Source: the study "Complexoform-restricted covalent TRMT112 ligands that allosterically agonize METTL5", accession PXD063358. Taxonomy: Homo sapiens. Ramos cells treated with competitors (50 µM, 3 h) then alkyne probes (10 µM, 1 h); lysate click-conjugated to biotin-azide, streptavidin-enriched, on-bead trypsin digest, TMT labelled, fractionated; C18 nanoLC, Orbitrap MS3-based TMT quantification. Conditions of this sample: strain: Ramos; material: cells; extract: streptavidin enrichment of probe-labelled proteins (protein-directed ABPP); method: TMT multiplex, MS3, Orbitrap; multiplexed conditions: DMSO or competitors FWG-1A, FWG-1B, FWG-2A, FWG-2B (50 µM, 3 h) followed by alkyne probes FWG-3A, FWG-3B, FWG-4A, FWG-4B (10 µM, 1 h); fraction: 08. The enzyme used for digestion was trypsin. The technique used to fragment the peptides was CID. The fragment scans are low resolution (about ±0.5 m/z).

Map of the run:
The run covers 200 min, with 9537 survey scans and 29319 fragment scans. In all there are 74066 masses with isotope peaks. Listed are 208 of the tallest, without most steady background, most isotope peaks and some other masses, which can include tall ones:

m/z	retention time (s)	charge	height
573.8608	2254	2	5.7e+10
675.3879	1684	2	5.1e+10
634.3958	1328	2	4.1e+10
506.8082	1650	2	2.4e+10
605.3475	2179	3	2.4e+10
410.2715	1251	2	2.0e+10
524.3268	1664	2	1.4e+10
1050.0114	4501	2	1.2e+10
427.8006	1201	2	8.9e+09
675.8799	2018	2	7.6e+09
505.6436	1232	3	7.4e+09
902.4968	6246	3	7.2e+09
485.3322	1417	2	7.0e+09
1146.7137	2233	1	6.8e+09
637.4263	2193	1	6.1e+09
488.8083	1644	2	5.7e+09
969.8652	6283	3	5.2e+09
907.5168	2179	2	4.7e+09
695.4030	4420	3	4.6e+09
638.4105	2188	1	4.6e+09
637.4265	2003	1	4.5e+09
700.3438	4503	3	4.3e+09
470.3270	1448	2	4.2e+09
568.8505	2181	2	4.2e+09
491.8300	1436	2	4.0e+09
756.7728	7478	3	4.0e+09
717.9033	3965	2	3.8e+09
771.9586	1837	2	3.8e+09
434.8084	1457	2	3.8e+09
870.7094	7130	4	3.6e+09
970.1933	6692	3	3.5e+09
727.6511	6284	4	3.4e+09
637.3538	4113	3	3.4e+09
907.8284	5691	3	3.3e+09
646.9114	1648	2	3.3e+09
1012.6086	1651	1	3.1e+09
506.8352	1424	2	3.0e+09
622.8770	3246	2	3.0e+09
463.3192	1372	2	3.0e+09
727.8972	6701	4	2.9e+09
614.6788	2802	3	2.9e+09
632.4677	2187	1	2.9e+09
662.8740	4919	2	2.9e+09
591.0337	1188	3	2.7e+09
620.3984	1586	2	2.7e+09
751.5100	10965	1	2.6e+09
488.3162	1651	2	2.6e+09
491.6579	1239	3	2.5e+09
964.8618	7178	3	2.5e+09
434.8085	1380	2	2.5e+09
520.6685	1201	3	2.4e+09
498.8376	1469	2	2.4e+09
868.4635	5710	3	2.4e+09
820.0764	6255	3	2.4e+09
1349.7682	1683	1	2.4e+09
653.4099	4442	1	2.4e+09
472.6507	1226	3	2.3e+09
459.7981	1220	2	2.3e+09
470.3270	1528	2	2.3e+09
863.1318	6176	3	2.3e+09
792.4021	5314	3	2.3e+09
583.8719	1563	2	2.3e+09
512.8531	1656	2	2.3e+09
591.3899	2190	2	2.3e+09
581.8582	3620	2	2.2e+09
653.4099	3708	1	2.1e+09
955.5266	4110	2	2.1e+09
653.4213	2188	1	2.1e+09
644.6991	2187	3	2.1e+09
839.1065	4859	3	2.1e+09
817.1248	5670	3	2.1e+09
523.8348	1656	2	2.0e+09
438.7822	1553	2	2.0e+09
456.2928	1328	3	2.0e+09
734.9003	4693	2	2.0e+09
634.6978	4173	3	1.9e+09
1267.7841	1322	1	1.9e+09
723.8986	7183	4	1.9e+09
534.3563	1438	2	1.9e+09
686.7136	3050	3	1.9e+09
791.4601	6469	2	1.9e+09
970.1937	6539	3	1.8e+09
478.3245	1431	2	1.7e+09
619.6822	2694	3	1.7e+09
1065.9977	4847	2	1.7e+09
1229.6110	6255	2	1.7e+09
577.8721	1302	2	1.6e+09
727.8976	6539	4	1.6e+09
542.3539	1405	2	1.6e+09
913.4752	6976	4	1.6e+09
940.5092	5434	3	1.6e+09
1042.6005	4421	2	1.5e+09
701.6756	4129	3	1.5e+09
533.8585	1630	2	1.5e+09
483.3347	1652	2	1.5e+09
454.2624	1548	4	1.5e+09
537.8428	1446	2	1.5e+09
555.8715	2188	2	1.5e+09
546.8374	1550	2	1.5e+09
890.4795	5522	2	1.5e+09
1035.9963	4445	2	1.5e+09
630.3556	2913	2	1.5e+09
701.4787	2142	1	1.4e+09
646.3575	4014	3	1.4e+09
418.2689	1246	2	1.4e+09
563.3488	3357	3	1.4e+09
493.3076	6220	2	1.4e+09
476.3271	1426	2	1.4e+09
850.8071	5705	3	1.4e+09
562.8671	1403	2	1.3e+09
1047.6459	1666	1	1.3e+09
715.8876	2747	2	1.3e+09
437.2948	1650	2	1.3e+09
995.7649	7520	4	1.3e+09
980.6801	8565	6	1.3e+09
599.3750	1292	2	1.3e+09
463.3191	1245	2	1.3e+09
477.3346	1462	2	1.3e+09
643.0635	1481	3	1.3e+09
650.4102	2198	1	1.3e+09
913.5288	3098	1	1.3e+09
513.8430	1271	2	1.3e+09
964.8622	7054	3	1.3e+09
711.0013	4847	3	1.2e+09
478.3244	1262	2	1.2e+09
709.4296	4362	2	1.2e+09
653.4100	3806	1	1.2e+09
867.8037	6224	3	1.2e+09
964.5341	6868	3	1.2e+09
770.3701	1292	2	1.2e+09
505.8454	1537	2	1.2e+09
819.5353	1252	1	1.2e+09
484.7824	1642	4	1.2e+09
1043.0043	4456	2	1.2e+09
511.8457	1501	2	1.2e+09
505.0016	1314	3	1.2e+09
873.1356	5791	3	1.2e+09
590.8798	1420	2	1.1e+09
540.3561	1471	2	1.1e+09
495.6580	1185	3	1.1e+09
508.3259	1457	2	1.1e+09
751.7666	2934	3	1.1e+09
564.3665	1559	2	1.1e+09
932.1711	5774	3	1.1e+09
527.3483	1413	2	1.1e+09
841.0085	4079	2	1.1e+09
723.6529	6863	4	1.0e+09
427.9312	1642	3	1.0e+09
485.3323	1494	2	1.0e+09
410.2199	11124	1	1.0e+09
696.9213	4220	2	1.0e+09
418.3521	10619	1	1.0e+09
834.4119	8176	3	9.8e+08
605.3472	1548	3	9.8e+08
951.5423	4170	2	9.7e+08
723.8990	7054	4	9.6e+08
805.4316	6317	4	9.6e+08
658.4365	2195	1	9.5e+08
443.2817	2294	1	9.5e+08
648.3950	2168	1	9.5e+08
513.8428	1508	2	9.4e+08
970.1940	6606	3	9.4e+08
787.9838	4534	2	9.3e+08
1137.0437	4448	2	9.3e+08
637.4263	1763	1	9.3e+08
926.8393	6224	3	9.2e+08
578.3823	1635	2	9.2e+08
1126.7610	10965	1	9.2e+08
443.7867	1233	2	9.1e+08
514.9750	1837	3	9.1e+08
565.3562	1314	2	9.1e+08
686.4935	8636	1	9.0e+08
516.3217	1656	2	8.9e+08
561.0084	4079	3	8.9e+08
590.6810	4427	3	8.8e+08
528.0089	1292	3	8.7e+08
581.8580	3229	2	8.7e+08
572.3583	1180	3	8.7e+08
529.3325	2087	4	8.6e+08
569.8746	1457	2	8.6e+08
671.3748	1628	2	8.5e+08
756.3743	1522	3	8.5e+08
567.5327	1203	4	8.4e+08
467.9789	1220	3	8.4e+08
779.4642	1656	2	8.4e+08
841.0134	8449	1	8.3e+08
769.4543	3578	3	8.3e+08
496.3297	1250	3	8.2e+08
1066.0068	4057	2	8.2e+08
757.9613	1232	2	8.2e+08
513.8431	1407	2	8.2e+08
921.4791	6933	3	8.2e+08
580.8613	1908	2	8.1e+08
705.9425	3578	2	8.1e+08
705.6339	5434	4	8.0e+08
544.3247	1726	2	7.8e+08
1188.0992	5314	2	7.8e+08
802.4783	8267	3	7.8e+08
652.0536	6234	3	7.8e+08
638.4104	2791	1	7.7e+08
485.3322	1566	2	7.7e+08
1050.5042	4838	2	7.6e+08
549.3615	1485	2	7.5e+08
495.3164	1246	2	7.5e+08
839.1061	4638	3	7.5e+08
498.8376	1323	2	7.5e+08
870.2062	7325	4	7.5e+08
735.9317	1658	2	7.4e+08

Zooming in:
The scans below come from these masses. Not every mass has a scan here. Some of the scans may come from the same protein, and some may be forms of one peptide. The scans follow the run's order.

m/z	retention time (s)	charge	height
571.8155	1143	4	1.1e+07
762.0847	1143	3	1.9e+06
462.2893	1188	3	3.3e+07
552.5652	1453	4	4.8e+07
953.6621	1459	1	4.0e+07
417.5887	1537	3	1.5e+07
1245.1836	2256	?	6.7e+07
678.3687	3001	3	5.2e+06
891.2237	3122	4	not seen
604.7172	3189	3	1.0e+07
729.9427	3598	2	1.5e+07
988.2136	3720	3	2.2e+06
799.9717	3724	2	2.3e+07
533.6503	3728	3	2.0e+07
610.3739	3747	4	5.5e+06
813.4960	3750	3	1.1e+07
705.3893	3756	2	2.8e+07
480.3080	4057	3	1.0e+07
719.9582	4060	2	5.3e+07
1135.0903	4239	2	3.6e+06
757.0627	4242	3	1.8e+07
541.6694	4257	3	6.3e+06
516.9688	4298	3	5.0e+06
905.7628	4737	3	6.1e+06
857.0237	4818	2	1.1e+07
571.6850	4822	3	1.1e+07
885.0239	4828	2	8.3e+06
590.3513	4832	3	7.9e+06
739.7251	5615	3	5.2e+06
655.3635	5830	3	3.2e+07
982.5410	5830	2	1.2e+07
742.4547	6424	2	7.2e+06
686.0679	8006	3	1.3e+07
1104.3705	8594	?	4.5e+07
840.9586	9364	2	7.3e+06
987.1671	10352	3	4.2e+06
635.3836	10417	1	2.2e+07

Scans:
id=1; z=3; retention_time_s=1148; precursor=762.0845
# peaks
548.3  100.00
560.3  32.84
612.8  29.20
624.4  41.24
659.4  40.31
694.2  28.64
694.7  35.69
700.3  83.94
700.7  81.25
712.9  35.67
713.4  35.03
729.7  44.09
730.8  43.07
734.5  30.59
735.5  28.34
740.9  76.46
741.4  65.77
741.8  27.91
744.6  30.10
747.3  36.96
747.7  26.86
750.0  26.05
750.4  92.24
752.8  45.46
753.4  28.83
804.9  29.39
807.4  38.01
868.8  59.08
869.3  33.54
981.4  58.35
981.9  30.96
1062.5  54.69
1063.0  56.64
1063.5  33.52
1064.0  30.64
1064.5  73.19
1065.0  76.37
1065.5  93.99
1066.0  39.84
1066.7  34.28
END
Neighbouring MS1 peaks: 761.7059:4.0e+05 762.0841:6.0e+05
Proposed sequence: (tmtpro)-AGSQLGPGYQHHAQPK(tmtpro)
Probability: 90%
Annotated peaks: 548.3: y2, 700.7: b11^2+, 747.3: y4, 804.9: b13^2+, 868.8: b14^2+

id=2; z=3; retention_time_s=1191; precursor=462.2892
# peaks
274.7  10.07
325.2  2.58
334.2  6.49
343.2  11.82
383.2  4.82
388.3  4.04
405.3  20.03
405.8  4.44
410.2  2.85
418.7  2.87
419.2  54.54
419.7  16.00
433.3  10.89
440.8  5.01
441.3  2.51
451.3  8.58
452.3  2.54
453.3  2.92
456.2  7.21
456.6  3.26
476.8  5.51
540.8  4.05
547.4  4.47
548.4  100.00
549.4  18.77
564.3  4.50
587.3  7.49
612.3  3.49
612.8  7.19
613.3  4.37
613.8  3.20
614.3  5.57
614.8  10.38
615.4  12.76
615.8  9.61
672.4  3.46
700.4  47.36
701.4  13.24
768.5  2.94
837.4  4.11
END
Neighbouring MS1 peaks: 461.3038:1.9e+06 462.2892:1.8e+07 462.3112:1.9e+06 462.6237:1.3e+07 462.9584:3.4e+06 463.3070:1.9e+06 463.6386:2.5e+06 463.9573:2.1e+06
Proposed sequence: (tmtpro)-QPGIHPK(tmtpro)
Probability: 99%
Annotated peaks: 274.7: y2^2+, 343.2: y3^2+, 405.3: a1, 419.2: b5^2+, 433.3: b1, 451.3: y1, 452.3: y1 M+1, 476.8: y6^2+, 548.4: y2, 549.4: y2 M+1, 587.3: b3, 700.4: b4, 701.4: b4 M+1, 837.4: b5

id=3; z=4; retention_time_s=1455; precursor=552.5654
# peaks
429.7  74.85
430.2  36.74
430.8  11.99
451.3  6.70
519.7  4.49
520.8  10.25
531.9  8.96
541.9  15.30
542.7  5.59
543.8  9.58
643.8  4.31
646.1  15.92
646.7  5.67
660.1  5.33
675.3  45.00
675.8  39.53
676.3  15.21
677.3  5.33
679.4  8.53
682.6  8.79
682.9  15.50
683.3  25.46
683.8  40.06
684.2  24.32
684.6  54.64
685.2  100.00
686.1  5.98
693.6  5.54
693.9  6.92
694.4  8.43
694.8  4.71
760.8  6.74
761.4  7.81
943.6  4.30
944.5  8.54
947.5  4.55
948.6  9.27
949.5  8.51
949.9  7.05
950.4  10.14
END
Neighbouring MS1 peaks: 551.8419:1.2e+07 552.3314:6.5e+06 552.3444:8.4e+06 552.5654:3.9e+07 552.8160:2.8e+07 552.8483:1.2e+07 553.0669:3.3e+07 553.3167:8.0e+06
Proposed sequence: (tmtpro)-RPESFTTPEGPK(tmtpro)PR
Probability: 90%
Annotated peaks: 429.7: y9^3+ or y5^2+, 643.8: y9^2+, 646.1: b12^3+, 675.3: b9^2+, 760.8: y11^2+

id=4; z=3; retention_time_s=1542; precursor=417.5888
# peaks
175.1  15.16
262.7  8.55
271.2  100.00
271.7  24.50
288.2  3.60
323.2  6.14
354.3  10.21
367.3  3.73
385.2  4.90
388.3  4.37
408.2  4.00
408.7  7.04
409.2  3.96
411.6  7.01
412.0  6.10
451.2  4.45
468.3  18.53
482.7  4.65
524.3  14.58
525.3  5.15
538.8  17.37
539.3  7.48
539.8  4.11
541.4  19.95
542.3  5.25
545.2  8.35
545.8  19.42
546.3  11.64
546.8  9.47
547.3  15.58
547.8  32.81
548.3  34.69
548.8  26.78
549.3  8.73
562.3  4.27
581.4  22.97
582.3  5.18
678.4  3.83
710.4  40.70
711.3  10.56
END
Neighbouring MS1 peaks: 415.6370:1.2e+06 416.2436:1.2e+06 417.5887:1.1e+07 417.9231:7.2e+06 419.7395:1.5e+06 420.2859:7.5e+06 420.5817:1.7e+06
Proposed sequence: (tmtpro)-YIEPLRR
Probability: 95%
Annotated peaks: 175.1: y1, 271.2: y4^2+, 468.3: b1, 524.3: y4-NH3, 525.3: y4-NH3 M+1, 538.8: b6^2+, 541.4: y4, 542.3: y4 M+1, 581.4: b2, 582.3: b2 M+1, 710.4: b3, 711.3: b3 M+1

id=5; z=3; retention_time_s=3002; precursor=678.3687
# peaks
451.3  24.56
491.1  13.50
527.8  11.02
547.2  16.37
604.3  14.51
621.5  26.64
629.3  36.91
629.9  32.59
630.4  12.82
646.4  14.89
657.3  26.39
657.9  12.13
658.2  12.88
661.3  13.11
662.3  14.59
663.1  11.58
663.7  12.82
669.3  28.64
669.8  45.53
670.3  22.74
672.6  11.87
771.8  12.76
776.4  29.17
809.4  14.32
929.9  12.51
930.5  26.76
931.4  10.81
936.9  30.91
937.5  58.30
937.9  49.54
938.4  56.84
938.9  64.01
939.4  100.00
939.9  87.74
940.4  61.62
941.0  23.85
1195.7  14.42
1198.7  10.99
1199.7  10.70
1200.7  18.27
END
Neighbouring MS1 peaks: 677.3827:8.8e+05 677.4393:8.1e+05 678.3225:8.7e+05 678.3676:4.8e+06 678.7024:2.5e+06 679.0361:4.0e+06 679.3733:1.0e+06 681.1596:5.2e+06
Proposed sequence: (tmtpro)-WIGDK(tmtpro)EATYGER
Probability: 90%
Annotated peaks: 491.1: b1, 604.3: b2, 629.3: y8^2+, 661.3: b3, 669.8: b6^2+, 672.6: prec-H2O^3+, 771.8: y11^2+, 776.4: b4, 930.5: b11^2+

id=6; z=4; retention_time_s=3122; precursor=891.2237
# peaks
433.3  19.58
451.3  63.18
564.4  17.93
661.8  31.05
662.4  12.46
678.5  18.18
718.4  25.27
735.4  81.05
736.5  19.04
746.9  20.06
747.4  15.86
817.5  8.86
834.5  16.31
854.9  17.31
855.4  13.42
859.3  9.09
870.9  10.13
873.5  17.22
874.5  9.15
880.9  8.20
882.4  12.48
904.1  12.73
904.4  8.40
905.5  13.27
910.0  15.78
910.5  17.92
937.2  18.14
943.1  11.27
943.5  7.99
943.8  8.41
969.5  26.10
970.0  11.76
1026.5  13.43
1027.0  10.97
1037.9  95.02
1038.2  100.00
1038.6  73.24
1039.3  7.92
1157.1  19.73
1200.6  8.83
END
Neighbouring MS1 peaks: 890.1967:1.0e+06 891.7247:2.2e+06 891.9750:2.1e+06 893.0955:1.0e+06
Proposed sequence: (tmtpro)-QK(tmtpro)PM(ox)NVGLSETQNGGM(ox)SQEAVGNIK(tmtpro)
Probability: 99%
Annotated peaks: 451.3: y1, 564.4: y2, 661.8: b6^2+, 678.5: y3, 735.4: y4, 736.5: y4 M+1, 746.9: b8^2+ or y12-H2O^2+, 817.5: y5-NH3, 834.5: y5, 854.9: b10^2+, 905.5: y6, 969.5: b12^2+, 1026.5: b13^2+ or y17-H2O^2+, 1157.1: b16^2+, 1200.6: b17^2+

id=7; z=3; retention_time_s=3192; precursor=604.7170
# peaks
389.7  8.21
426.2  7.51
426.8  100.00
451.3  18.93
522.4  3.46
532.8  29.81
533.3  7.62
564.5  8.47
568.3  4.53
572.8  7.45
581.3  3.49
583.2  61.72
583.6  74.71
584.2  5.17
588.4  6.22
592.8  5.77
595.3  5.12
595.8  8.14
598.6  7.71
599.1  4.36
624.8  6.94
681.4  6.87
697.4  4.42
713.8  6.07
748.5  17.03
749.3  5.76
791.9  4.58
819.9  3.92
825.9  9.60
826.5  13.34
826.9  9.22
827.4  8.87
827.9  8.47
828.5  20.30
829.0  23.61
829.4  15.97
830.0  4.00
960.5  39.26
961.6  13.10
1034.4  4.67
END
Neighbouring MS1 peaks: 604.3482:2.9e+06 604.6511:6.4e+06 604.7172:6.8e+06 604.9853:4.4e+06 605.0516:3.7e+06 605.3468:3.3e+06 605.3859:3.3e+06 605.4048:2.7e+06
Proposed sequence: (tmtpro)-K(tmtpro)DPDALLK(tmtpro)
Probability: 98%
Annotated peaks: 426.8: b2^2+, 451.3: y1, 532.8: b4^2+, 564.5: y2, 568.3: b5^2+, 624.8: b6^2+, 681.4: b7^2+, 748.5: y4, 749.3: y4 M+1, 960.5: y6, 961.6: y6 M+1

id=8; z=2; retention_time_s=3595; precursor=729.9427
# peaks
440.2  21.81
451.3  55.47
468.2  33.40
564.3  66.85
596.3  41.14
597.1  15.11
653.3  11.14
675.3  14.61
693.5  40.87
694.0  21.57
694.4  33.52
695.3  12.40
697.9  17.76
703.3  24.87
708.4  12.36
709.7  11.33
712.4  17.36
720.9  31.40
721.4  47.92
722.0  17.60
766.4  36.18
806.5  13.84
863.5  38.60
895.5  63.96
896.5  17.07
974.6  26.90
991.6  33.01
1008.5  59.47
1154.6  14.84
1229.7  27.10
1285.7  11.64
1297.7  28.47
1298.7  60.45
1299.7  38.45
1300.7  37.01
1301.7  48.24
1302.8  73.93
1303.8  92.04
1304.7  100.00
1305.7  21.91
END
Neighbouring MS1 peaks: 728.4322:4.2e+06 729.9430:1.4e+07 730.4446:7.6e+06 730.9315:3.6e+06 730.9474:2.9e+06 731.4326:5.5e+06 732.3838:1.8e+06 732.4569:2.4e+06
Proposed sequence: (tmtpro)-YQGLEIK(tmtpro)
Probability: 99%
Annotated peaks: 440.2: a1, 451.3: y1, 468.2: b1, 564.3: y2, 596.3: b2, 653.3: b3, 675.3: y3-H2O, 693.5: y3, 720.9: prec-H2O^2+, 766.4: b4, 806.5: y4, 863.5: y5, 895.5: b5, 896.5: b5 M+1, 974.6: y6-NH3, 991.6: y6, 1008.5: b6

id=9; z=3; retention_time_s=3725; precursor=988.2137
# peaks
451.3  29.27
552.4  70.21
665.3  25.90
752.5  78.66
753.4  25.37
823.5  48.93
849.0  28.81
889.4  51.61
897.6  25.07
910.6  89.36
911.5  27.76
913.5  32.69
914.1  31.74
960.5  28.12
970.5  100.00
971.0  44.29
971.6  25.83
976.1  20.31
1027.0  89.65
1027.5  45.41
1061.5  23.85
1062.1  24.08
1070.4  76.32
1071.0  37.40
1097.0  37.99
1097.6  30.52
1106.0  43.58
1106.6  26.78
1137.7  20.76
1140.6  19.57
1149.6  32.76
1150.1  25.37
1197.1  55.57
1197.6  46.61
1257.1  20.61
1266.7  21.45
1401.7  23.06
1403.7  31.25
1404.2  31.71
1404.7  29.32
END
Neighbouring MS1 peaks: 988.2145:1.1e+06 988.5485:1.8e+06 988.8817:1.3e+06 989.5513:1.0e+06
Proposed sequence: (tmtpro)-C(cam)K(tmtpro)PSQGLSTEENLSASITK(tmtpro)
Probability: 99%
Annotated peaks: 451.3: y1, 552.4: y2, 665.3: y3, 752.5: y4, 753.4: y4 M+1, 823.5: y5, 849.0: y13^2+ or b10^2+, 897.6: b2, 910.6: y6, 911.5: y6 M+1, 913.5: b11^2+, 970.5: b12^2+, 976.1: y16-H2O^2+, 1027.0: b13^2+, 1061.5: b14-H2O^2+, 1070.4: b14^2+, 1097.0: b15-H2O^2+, 1106.0: b15^2+, 1137.7: y8, 1140.6: b16-H2O^2+, 1149.6: b16^2+, 1197.1: b17-H2O^2+, 1257.1: b18^2+, 1266.7: y9 or b6

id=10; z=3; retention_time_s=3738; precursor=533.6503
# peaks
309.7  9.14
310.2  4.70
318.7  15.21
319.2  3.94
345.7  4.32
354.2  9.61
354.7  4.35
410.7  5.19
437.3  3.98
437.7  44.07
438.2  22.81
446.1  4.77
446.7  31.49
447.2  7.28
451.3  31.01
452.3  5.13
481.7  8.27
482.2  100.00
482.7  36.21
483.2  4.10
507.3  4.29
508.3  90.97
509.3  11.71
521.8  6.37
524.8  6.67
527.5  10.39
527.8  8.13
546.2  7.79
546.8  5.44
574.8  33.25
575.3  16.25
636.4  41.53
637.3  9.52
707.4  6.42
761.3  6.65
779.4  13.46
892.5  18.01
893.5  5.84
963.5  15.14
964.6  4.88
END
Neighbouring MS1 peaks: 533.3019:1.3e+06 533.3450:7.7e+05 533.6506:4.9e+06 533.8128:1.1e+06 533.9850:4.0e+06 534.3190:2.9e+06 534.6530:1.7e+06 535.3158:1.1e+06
Proposed sequence: (tmtpro)-EPFTIAQGK(tmtpro)
Probability: 90%
Not ruled out: (tmtpro)-FPSASPGSLK(tmtpro) - 5%
Annotated peaks under the best match: 318.7: y3^2+, 354.2: y4^2+, 410.7: y5^2+, 437.7: b5-H2O^2+, 446.7: b5^2+, 451.3: y1, 482.2: b6^2+, 508.3: y2, 509.3: y2 M+1, 527.8: prec-H2O^3+, 546.2: b7^2+, 574.8: b8^2+, 636.4: y3, 637.3: y3 M+1, 707.4: y4, 761.3: b4-H2O, 779.4: b4, 892.5: b5, 893.5: b5 M+1, 963.5: b6, 964.6: b6 M+1

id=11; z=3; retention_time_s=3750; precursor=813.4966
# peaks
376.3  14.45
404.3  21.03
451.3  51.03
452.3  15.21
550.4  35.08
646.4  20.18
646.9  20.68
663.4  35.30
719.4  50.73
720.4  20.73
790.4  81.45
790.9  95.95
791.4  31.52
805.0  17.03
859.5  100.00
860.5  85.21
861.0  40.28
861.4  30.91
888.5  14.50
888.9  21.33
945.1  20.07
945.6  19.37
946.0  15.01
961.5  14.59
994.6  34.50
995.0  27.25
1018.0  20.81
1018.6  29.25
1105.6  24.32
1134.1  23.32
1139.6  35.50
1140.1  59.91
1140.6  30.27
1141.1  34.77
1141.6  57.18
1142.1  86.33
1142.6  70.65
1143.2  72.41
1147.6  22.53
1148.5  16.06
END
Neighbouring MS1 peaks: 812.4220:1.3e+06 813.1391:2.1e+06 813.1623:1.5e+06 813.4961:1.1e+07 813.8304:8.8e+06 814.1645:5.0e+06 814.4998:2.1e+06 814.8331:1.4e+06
Proposed sequence: (tmtpro)-VTVDNQGEK(tmtpro)PVLVK(tmtpro)
Probability: 99%
Annotated peaks: 376.3: a1, 404.3: b1, 451.3: y1, 452.3: y1 M+1, 550.4: y2, 646.9: y6^2+, 663.4: y3, 719.4: b4, 720.4: b4 M+1, 790.9: b9^2+, 859.5: y5, 861.0: y10^2+, 888.9: b11^2+, 945.1: b12^2+, 961.5: b6, 994.6: b13^2+, 1018.0: y13^2+, 1018.6: b7, 1147.6: b8, 1148.5: b8 M+1

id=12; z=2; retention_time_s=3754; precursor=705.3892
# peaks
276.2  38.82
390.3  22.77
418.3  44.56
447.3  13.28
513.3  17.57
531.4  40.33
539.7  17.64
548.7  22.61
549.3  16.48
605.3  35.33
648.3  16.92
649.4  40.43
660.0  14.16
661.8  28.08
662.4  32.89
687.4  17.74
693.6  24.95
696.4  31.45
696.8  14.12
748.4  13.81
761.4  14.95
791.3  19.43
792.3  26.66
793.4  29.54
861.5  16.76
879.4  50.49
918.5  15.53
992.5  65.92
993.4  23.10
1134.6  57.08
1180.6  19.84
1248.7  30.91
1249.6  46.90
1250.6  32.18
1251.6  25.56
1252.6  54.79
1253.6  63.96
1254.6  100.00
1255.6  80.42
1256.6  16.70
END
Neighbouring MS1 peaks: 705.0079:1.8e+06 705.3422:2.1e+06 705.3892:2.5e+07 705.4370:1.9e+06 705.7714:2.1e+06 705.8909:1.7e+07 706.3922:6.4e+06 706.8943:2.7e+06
Proposed sequence: (tmtpro)-LLGC(cam)LGSETR
Probability: 99%
Annotated peaks: 276.2: y2, 390.3: a1, 418.3: b1, 513.3: b2-H2O, 531.4: b2, 549.3: y5, 662.4: y6, 696.4: prec-H2O^2+, 748.4: b4, 861.5: b5, 879.4: y8, 918.5: b6, 992.5: y9, 993.4: y9 M+1, 1134.6: b8

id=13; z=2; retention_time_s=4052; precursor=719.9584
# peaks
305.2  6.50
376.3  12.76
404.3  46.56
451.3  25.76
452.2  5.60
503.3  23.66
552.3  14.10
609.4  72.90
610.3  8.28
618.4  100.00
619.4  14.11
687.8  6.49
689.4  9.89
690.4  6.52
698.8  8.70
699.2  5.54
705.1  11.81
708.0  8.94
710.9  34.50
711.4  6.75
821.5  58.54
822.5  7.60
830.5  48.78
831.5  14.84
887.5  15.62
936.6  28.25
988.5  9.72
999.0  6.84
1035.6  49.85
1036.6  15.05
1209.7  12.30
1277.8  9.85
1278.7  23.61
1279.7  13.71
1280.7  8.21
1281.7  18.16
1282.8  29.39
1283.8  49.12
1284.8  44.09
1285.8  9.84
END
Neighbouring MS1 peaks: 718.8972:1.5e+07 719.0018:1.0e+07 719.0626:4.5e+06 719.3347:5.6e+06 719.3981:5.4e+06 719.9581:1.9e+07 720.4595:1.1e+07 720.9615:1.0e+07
Proposed sequence: (tmtpro)-VVDVIGTK(tmtpro)
Probability: 99%
Annotated peaks: 376.3: a1, 404.3: b1, 451.3: y1, 452.2: y1 M+1, 503.3: b2, 552.3: y2, 609.4: y3, 610.3: y3 M+1, 618.4: b3, 619.4: b3 M+1, 689.4: a4, 710.9: prec-H2O^2+, 821.5: y5, 822.5: y5 M+1, 830.5: b5, 831.5: b5 M+1, 887.5: b6, 936.6: y6, 988.5: b7, 1035.6: y7, 1036.6: y7 M+1

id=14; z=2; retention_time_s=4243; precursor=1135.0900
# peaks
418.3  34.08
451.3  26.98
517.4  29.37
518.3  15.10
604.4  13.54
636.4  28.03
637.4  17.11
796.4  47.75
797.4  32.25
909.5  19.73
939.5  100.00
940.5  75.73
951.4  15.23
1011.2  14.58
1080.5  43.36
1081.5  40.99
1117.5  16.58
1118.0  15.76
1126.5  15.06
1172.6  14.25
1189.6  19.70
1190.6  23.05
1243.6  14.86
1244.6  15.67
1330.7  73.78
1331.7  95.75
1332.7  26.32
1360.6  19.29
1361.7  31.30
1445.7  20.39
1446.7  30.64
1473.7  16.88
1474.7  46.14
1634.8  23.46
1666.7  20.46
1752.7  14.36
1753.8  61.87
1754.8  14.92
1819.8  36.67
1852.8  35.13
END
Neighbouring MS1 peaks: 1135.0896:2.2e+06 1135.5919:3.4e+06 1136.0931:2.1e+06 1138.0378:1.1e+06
Proposed sequence: (tmtpro)-LVSGYDSYGNIC(cam)GQK(tmtpro)
Probability: 99%
Annotated peaks: 418.3: b1, 451.3: y1, 517.4: b2, 604.4: b3, 636.4: y3, 796.4: y4, 909.5: y5, 939.5: b6, 940.5: b6 M+1, 1080.5: y7, 1189.6: b8, 1243.6: y8, 1330.7: y9, 1360.6: b10, 1445.7: y10, 1473.7: b11, 1752.7: y13

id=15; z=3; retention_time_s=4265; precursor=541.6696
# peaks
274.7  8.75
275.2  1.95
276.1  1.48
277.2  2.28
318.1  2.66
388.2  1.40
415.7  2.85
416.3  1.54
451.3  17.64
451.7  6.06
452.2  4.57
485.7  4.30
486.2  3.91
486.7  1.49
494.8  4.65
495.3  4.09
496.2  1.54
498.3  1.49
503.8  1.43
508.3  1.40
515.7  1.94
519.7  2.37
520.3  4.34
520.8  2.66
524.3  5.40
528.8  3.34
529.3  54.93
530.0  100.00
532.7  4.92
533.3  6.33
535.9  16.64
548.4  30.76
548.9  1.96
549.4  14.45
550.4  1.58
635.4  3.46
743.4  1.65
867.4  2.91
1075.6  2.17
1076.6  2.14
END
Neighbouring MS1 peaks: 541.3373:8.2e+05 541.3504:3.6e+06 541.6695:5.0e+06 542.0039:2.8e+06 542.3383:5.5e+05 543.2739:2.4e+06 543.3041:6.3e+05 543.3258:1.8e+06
Proposed sequence: (tmtpro)-ELLLGASSPK(tmtpro)
Probability: 90%
Annotated peaks: 274.7: y2^2+, 318.1: y3^2+, 415.7: b5^2+, 451.3: y1, 485.7: b7-H2O^2+, 494.8: b7^2+, 529.3: b8-H2O^2+ or b2-H2O, 535.9: prec-H2O^3+, 548.4: y2, 635.4: y3, 1075.6: b8

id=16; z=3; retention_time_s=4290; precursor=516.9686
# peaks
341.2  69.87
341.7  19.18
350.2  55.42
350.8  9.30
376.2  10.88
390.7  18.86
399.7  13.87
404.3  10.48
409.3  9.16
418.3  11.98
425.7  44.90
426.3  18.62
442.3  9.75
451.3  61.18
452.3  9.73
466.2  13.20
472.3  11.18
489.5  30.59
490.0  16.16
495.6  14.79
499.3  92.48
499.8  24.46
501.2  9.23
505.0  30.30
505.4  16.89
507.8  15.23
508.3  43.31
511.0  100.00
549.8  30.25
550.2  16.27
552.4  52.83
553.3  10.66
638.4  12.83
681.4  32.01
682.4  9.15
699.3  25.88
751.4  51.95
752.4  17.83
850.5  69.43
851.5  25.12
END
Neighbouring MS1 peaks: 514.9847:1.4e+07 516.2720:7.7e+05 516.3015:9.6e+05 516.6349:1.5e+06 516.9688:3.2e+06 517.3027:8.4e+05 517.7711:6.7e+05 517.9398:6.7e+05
Proposed sequence: (tmtpro)-FGELVM(ox)TK(tmtpro)
Probability: 99%
Annotated peaks: 350.2: y3^2+, 376.2: b4^2+, 399.7: y4^2+, 425.7: b5^2+, 451.3: y1, 499.3: b6^2+, 511.0: prec-H2O^3+, 549.8: b7^2+ or y7^2+, 552.4: y2, 553.3: y2 M+1, 638.4: b3, 699.3: y3, 751.4: b4, 752.4: b4 M+1, 850.5: b5, 851.5: b5 M+1

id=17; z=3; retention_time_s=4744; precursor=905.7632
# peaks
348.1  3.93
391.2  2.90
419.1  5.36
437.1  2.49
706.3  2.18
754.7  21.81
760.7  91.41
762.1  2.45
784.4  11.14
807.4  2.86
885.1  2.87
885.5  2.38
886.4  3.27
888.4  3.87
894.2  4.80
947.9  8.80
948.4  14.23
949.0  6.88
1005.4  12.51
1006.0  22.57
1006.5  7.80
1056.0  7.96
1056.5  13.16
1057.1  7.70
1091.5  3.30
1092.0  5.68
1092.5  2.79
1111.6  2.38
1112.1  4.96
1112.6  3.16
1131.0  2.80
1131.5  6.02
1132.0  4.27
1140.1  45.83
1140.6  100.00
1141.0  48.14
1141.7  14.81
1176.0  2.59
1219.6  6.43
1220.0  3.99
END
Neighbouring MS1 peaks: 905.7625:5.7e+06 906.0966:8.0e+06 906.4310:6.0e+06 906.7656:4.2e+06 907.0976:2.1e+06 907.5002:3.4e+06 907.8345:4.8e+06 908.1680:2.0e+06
Proposed sequence: none found

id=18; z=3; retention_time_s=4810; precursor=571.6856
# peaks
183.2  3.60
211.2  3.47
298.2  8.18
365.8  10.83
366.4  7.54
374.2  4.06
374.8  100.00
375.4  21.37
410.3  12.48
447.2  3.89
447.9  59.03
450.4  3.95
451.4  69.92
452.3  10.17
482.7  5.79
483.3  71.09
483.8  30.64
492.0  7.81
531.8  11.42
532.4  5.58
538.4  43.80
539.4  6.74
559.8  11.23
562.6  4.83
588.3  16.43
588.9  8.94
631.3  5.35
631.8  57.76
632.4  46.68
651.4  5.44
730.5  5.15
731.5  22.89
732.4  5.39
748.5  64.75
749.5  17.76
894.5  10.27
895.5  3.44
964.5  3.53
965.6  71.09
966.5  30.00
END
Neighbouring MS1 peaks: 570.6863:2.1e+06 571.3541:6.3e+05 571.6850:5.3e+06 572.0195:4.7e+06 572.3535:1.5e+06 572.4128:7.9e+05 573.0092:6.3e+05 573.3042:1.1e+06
Proposed sequence: (tmtpro)-EVVVYAPLSK(tmtpro)
Probability: 99%
Annotated peaks: 374.8: y4^2+, 410.3: y5^2+, 447.9: b5^2+, 451.4: y1, 452.3: y1 M+1, 483.3: b6^2+, 492.0: y6^2+, 531.8: b7^2+, 538.4: y2, 539.4: y2 M+1, 588.3: b8^2+, 631.8: b9^2+, 632.4: b3, 651.4: y3, 730.5: y4-H2O, 731.5: b4, 732.4: b4 M+1, 748.5: y4, 749.5: y4 M+1, 894.5: b5, 895.5: b5 M+1, 964.5: y6-H2O, 965.6: b6, 966.5: b6 M+1

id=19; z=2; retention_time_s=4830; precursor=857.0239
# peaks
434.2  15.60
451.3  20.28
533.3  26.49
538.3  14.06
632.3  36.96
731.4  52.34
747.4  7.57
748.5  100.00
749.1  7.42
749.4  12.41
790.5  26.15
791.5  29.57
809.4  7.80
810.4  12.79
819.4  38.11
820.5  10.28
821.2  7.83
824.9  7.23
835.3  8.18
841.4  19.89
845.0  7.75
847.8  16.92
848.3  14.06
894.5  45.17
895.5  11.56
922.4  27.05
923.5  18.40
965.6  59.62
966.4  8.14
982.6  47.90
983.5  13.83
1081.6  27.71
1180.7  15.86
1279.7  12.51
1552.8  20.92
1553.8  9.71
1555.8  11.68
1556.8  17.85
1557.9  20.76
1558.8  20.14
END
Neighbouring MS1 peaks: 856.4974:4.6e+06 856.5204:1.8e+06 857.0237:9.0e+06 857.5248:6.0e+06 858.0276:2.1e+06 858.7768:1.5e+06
Same neutral mass as scan 18, at another charge and at about the same time. Recurring here: scan 18's b3, b4, b5, b6, y1, y2 and y4.
Proposed sequence: (tmtpro)-EVVVYAPLSK(tmtpro)
Probability: 99%
Annotated peaks: 434.2: b1, 451.3: y1, 533.3: b2, 538.3: y2, 632.3: b3, 731.4: b4, 748.5: y4, 819.4: y5, 820.5: y5 M+1, 847.8: prec-H2O^2+, 894.5: b5, 895.5: b5 M+1, 965.6: b6, 982.6: y6, 983.5: y6 M+1, 1081.6: y7, 1180.7: y8, 1279.7: y9

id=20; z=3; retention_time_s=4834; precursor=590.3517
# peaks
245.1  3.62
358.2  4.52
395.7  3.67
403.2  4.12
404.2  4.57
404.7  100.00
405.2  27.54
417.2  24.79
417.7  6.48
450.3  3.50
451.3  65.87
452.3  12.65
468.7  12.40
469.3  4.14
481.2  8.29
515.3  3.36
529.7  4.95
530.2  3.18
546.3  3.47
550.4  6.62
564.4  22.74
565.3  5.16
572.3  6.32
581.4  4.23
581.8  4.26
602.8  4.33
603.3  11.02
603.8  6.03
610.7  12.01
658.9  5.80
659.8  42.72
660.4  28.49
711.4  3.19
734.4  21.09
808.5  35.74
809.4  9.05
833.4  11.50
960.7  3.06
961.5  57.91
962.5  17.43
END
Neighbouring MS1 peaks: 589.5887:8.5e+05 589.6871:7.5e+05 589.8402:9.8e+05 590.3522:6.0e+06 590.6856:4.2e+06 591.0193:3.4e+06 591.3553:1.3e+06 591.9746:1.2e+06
Proposed sequence: (tmtpro)-INSDVQPFIK(tmtpro)
Probability: 99%
Annotated peaks: 404.7: y4^2+, 417.2: b5^2+, 451.3: y1, 452.3: y1 M+1, 468.7: y5^2+, 481.2: b6^2+, 515.3: b2-NH3, 529.7: b7^2+, 546.3: y2-H2O, 564.4: y2, 565.3: y2 M+1, 603.3: b8^2+, 659.8: b9^2+, 711.4: y3, 734.4: b4, 808.5: y4, 809.4: y4 M+1, 833.4: b5, 961.5: b6, 962.5: b6 M+1

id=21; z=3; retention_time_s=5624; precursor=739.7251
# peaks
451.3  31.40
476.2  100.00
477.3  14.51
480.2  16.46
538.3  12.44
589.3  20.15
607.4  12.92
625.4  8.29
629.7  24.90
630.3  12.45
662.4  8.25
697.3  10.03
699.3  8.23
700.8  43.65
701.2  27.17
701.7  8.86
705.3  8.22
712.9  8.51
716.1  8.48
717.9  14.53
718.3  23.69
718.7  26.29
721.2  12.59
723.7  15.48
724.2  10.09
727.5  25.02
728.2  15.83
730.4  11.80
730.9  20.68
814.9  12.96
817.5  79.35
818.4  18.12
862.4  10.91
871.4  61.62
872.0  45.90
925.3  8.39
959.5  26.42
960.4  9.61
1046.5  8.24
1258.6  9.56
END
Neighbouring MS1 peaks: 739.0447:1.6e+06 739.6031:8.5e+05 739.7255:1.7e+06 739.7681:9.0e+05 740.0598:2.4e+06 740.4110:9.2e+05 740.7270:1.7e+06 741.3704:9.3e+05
Proposed sequence: (tmtpro)-SQSPLPEQSPC(cam)LLPGFR
Probability: 90%
Annotated peaks: 476.2: y4, 477.3: y4 M+1, 480.2: y8^2+, 589.3: y5, 607.4: b3, 629.7: b9^2+, 700.8: y12^2+, 814.9: b12^2+, 817.5: b5, 818.4: b5 M+1, 862.4: y7, 871.4: b13^2+, 959.5: y8, 960.4: y8 M+1, 1046.5: y9, 1258.6: b9

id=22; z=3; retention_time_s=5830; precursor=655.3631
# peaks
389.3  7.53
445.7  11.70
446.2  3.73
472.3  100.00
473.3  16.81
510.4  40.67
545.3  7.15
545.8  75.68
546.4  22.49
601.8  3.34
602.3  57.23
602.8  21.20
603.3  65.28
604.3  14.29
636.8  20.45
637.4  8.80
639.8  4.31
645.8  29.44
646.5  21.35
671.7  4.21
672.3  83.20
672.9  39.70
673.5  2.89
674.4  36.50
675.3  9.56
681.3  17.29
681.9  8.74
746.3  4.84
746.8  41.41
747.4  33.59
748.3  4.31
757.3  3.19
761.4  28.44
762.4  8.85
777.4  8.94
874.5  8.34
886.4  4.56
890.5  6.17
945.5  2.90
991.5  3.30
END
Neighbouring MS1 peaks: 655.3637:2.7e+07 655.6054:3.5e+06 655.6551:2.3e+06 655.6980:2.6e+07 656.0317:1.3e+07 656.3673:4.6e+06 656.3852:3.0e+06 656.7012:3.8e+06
Proposed sequence: (tmtpro)-SSQVAIEALSAMPTVR
Probability: 99%
Annotated peaks: 445.7: b6^2+, 472.3: y4, 510.4: b7^2+, 545.8: b8^2+, 602.3: b9^2+, 603.3: y5, 604.3: y5 M+1, 636.8: b10-H2O^2+, 645.8: b10^2+, 672.3: b11-H2O^2+, 674.4: y6, 675.3: y6 M+1, 681.3: b11^2+, 746.8: b12^2+, 761.4: y7, 762.4: y7 M+1, 777.4: b5, 874.5: y8, 886.4: b15-H2O^2+, 890.5: b6, 945.5: y9

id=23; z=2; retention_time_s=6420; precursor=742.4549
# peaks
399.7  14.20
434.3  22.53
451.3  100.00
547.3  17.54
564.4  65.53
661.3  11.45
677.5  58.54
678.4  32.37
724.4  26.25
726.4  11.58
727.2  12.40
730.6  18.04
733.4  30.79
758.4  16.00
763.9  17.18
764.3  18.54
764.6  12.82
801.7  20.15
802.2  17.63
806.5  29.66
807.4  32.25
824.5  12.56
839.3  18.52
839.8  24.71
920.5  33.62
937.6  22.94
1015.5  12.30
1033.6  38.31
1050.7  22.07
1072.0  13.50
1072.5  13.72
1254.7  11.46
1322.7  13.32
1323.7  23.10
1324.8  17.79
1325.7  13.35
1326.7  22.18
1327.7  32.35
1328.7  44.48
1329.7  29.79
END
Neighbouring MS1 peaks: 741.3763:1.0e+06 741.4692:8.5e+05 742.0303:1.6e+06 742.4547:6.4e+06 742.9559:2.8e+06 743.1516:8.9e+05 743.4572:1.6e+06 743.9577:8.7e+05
Proposed sequence: (tmtpro)-ELMELLK(tmtpro)
Probability: 99%
Annotated peaks: 434.3: b1, 451.3: y1, 547.3: b2, 564.4: y2, 661.3: b3-NH3, 677.5: y3, 733.4: prec-H2O^2+, 806.5: y4, 807.4: b4, 920.5: b5, 937.6: y5, 1015.5: b6-H2O, 1033.6: b6, 1050.7: y6

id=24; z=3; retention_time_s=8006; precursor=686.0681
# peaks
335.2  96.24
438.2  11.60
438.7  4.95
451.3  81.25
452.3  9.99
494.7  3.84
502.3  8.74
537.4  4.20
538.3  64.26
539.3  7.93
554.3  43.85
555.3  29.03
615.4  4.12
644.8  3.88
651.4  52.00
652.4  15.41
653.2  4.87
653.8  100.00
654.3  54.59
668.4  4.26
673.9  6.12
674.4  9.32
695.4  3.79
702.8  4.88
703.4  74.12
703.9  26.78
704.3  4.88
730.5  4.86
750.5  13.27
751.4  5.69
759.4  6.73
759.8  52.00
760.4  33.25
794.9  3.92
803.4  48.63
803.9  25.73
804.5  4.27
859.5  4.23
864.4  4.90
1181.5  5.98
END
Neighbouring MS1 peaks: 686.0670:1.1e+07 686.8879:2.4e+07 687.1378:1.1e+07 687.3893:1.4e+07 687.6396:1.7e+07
Proposed sequence: (tmtpro)-ALLQEFDNAVLSK(tmtpro)
Probability: 99%
Annotated peaks: 451.3: y1, 452.3: y1 M+1, 494.7: b6-H2O^2+, 538.3: y2, 539.3: y2 M+1, 644.8: b9-H2O^2+, 651.4: y3, 652.4: y3 M+1, 653.8: b9^2+, 703.4: b10^2+, 730.5: b4, 750.5: y4, 751.4: y4 M+1, 759.8: b11^2+, 803.4: b12^2+, 859.5: b5

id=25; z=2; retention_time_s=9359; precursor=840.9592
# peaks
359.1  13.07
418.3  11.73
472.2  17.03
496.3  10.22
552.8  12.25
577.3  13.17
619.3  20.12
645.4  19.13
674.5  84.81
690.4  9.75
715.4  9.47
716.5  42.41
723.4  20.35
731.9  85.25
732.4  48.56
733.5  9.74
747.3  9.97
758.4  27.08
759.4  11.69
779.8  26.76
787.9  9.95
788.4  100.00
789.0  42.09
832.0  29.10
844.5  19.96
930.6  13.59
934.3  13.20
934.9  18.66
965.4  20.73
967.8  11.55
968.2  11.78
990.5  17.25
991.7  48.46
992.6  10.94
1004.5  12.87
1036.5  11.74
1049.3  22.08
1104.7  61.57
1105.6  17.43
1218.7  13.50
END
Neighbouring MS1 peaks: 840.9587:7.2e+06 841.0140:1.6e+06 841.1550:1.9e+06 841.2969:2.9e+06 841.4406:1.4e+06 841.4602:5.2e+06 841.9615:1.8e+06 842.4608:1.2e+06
Proposed sequence: (tmtpro)-LNLAQFLNEDLS
Probability: 99%
Annotated peaks: 418.3: b1, 577.3: y5, 645.4: b3, 690.4: y6, 716.5: b4, 832.0: prec-H2O^2+, 844.5: b5, 965.4: y8, 991.7: b6, 992.6: b6 M+1, 1036.5: y9, 1104.7: b7, 1105.6: b7 M+1, 1218.7: b8

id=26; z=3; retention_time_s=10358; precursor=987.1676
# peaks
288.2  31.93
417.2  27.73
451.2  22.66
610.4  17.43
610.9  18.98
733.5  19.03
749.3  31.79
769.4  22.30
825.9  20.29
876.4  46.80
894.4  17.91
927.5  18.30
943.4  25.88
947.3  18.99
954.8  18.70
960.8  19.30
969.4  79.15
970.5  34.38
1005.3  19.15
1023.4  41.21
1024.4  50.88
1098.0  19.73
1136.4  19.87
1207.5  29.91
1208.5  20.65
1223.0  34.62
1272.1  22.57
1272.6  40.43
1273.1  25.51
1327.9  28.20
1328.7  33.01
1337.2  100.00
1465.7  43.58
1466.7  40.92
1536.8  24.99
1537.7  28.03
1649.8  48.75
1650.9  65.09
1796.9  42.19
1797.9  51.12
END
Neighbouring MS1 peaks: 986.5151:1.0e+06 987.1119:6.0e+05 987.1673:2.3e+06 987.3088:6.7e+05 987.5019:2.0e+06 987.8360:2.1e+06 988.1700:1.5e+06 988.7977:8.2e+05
Proposed sequence: (tmtpro)-NIATYEEQLVALFGTNM(ox)DIVEPTA
Probability: 90%
Annotated peaks: 288.2: y3, 417.2: y4, 733.5: b10^2+, 769.4: b11^2+, 825.9: b12^2+, 927.5: b14^2+, 1005.3: y9, 1223.0: b19^2+, 1272.6: b20^2+, 1465.7: b10, 1466.7: b10 M+1, 1536.8: b11, 1537.7: b11 M+1, 1649.8: b12, 1796.9: b13, 1797.9: b13 M+1

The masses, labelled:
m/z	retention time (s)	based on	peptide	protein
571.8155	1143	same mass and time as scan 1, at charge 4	(tmtpro)-AGSQLGPGYQHHAQPK(tmtpro)	KIF23
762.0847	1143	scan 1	(tmtpro)-AGSQLGPGYQHHAQPK(tmtpro)	KIF23
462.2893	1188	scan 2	(tmtpro)-QPGIHPK(tmtpro)	SLBP
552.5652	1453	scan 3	(tmtpro)-RPESFTTPEGPK(tmtpro)PR	SLBP
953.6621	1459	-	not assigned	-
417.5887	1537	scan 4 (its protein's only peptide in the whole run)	(tmtpro)-YIEPLRR	MED15 (rests on one peptide)
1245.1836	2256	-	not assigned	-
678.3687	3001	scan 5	(tmtpro)-WIGDK(tmtpro)EATYGER	RRM2
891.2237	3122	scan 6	(tmtpro)-QK(tmtpro)PM(ox)NVGLSETQNGGM(ox)SQEAVGNIK(tmtpro)	DDX18
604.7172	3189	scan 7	(tmtpro)-K(tmtpro)DPDALLK(tmtpro)	ITGAL
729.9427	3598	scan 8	(tmtpro)-YQGLEIK(tmtpro)	TPX2
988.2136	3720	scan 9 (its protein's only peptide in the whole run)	(tmtpro)-C(cam)K(tmtpro)PSQGLSTEENLSASITK(tmtpro)	TAPT1 (rests on one peptide)
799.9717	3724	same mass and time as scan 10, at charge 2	(tmtpro)-EPFTIAQGK(tmtpro)	DEK
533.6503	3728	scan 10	(tmtpro)-EPFTIAQGK(tmtpro)	DEK
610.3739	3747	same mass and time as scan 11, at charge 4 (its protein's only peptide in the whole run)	(tmtpro)-VTVDNQGEK(tmtpro)PVLVK(tmtpro)	POGK (rests on one peptide)
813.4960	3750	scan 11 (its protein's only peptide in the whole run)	(tmtpro)-VTVDNQGEK(tmtpro)PVLVK(tmtpro)	POGK (rests on one peptide)
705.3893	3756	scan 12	(tmtpro)-LLGC(cam)LGSETR	TAP1
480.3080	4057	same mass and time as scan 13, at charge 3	(tmtpro)-VVDVIGTK(tmtpro)	PRKAR2B
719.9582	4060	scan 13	(tmtpro)-VVDVIGTK(tmtpro)	PRKAR2B
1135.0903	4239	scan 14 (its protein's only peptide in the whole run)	(tmtpro)-LVSGYDSYGNIC(cam)GQK(tmtpro)	SLC44A1 (rests on one peptide)
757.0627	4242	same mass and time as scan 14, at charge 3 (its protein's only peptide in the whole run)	(tmtpro)-LVSGYDSYGNIC(cam)GQK(tmtpro)	SLC44A1 (rests on one peptide)
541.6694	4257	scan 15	(tmtpro)-ELLLGASSPK(tmtpro)	WDFY4
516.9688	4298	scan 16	(tmtpro)-FGELVM(ox)TK(tmtpro)	HADHA
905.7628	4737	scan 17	not assigned	-
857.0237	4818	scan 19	(tmtpro)-EVVVYAPLSK(tmtpro)	HELLS
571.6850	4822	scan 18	(tmtpro)-EVVVYAPLSK(tmtpro)	HELLS
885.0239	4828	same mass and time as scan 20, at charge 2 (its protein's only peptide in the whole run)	(tmtpro)-INSDVQPFIK(tmtpro)	PDSS2 (rests on one peptide)
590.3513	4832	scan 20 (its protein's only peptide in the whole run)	(tmtpro)-INSDVQPFIK(tmtpro)	PDSS2 (rests on one peptide)
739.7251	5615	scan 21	(tmtpro)-SQSPLPEQSPC(cam)LLPGFR	WDFY4
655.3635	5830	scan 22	(tmtpro)-SSQVAIEALSAMPTVR	TAP1
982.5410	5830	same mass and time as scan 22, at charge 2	(tmtpro)-SSQVAIEALSAMPTVR	TAP1
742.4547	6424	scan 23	(tmtpro)-ELMELLK(tmtpro)	HELLS
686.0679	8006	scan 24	(tmtpro)-ALLQEFDNAVLSK(tmtpro)	KIF23
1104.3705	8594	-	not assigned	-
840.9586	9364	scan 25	(tmtpro)-LNLAQFLNEDLS	NCAPG
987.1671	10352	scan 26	(tmtpro)-NIATYEEQLVALFGTNM(ox)DIVEPTA	PRKAR2B
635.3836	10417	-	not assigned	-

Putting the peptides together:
- Scans 1 and 24: 2 peptides of Kinesin-like protein KIF23 (KIF23, Q02241). These scans cover residues 524-536 and 941-956 of its 960 residues.
- Scans 2 and 3: 2 peptides of Histone RNA hairpin-binding protein (SLBP, Q14493). These scans cover residues 56-69 and 164-170 of its 270 residues.
- Scans 12 and 22: 2 peptides of Antigen peptide transporter 1 (TAP1, Q03518). These scans cover residues 176-185 and 363-378 of its 748 residues.
- Scans 13 and 26: 2 peptides of cAMP-dependent protein kinase type II-beta regulatory subunit (PRKAR2B, P31323). These scans cover residues 288-295 and 395-418 of its 418 residues.
- Scans 15 and 21: 2 peptides of WD repeat- and FYVE domain-containing protein 4 (WDFY4, Q6ZS81). These scans cover residues 1686-1702 and 1884-1893 of its 3184 residues.
- Scans 18, 19 and 23: 2 peptides of Lymphoid-specific helicase (HELLS, Q9NRZ9). These scans cover residues 465-474 and 770-776 of its 838 residues.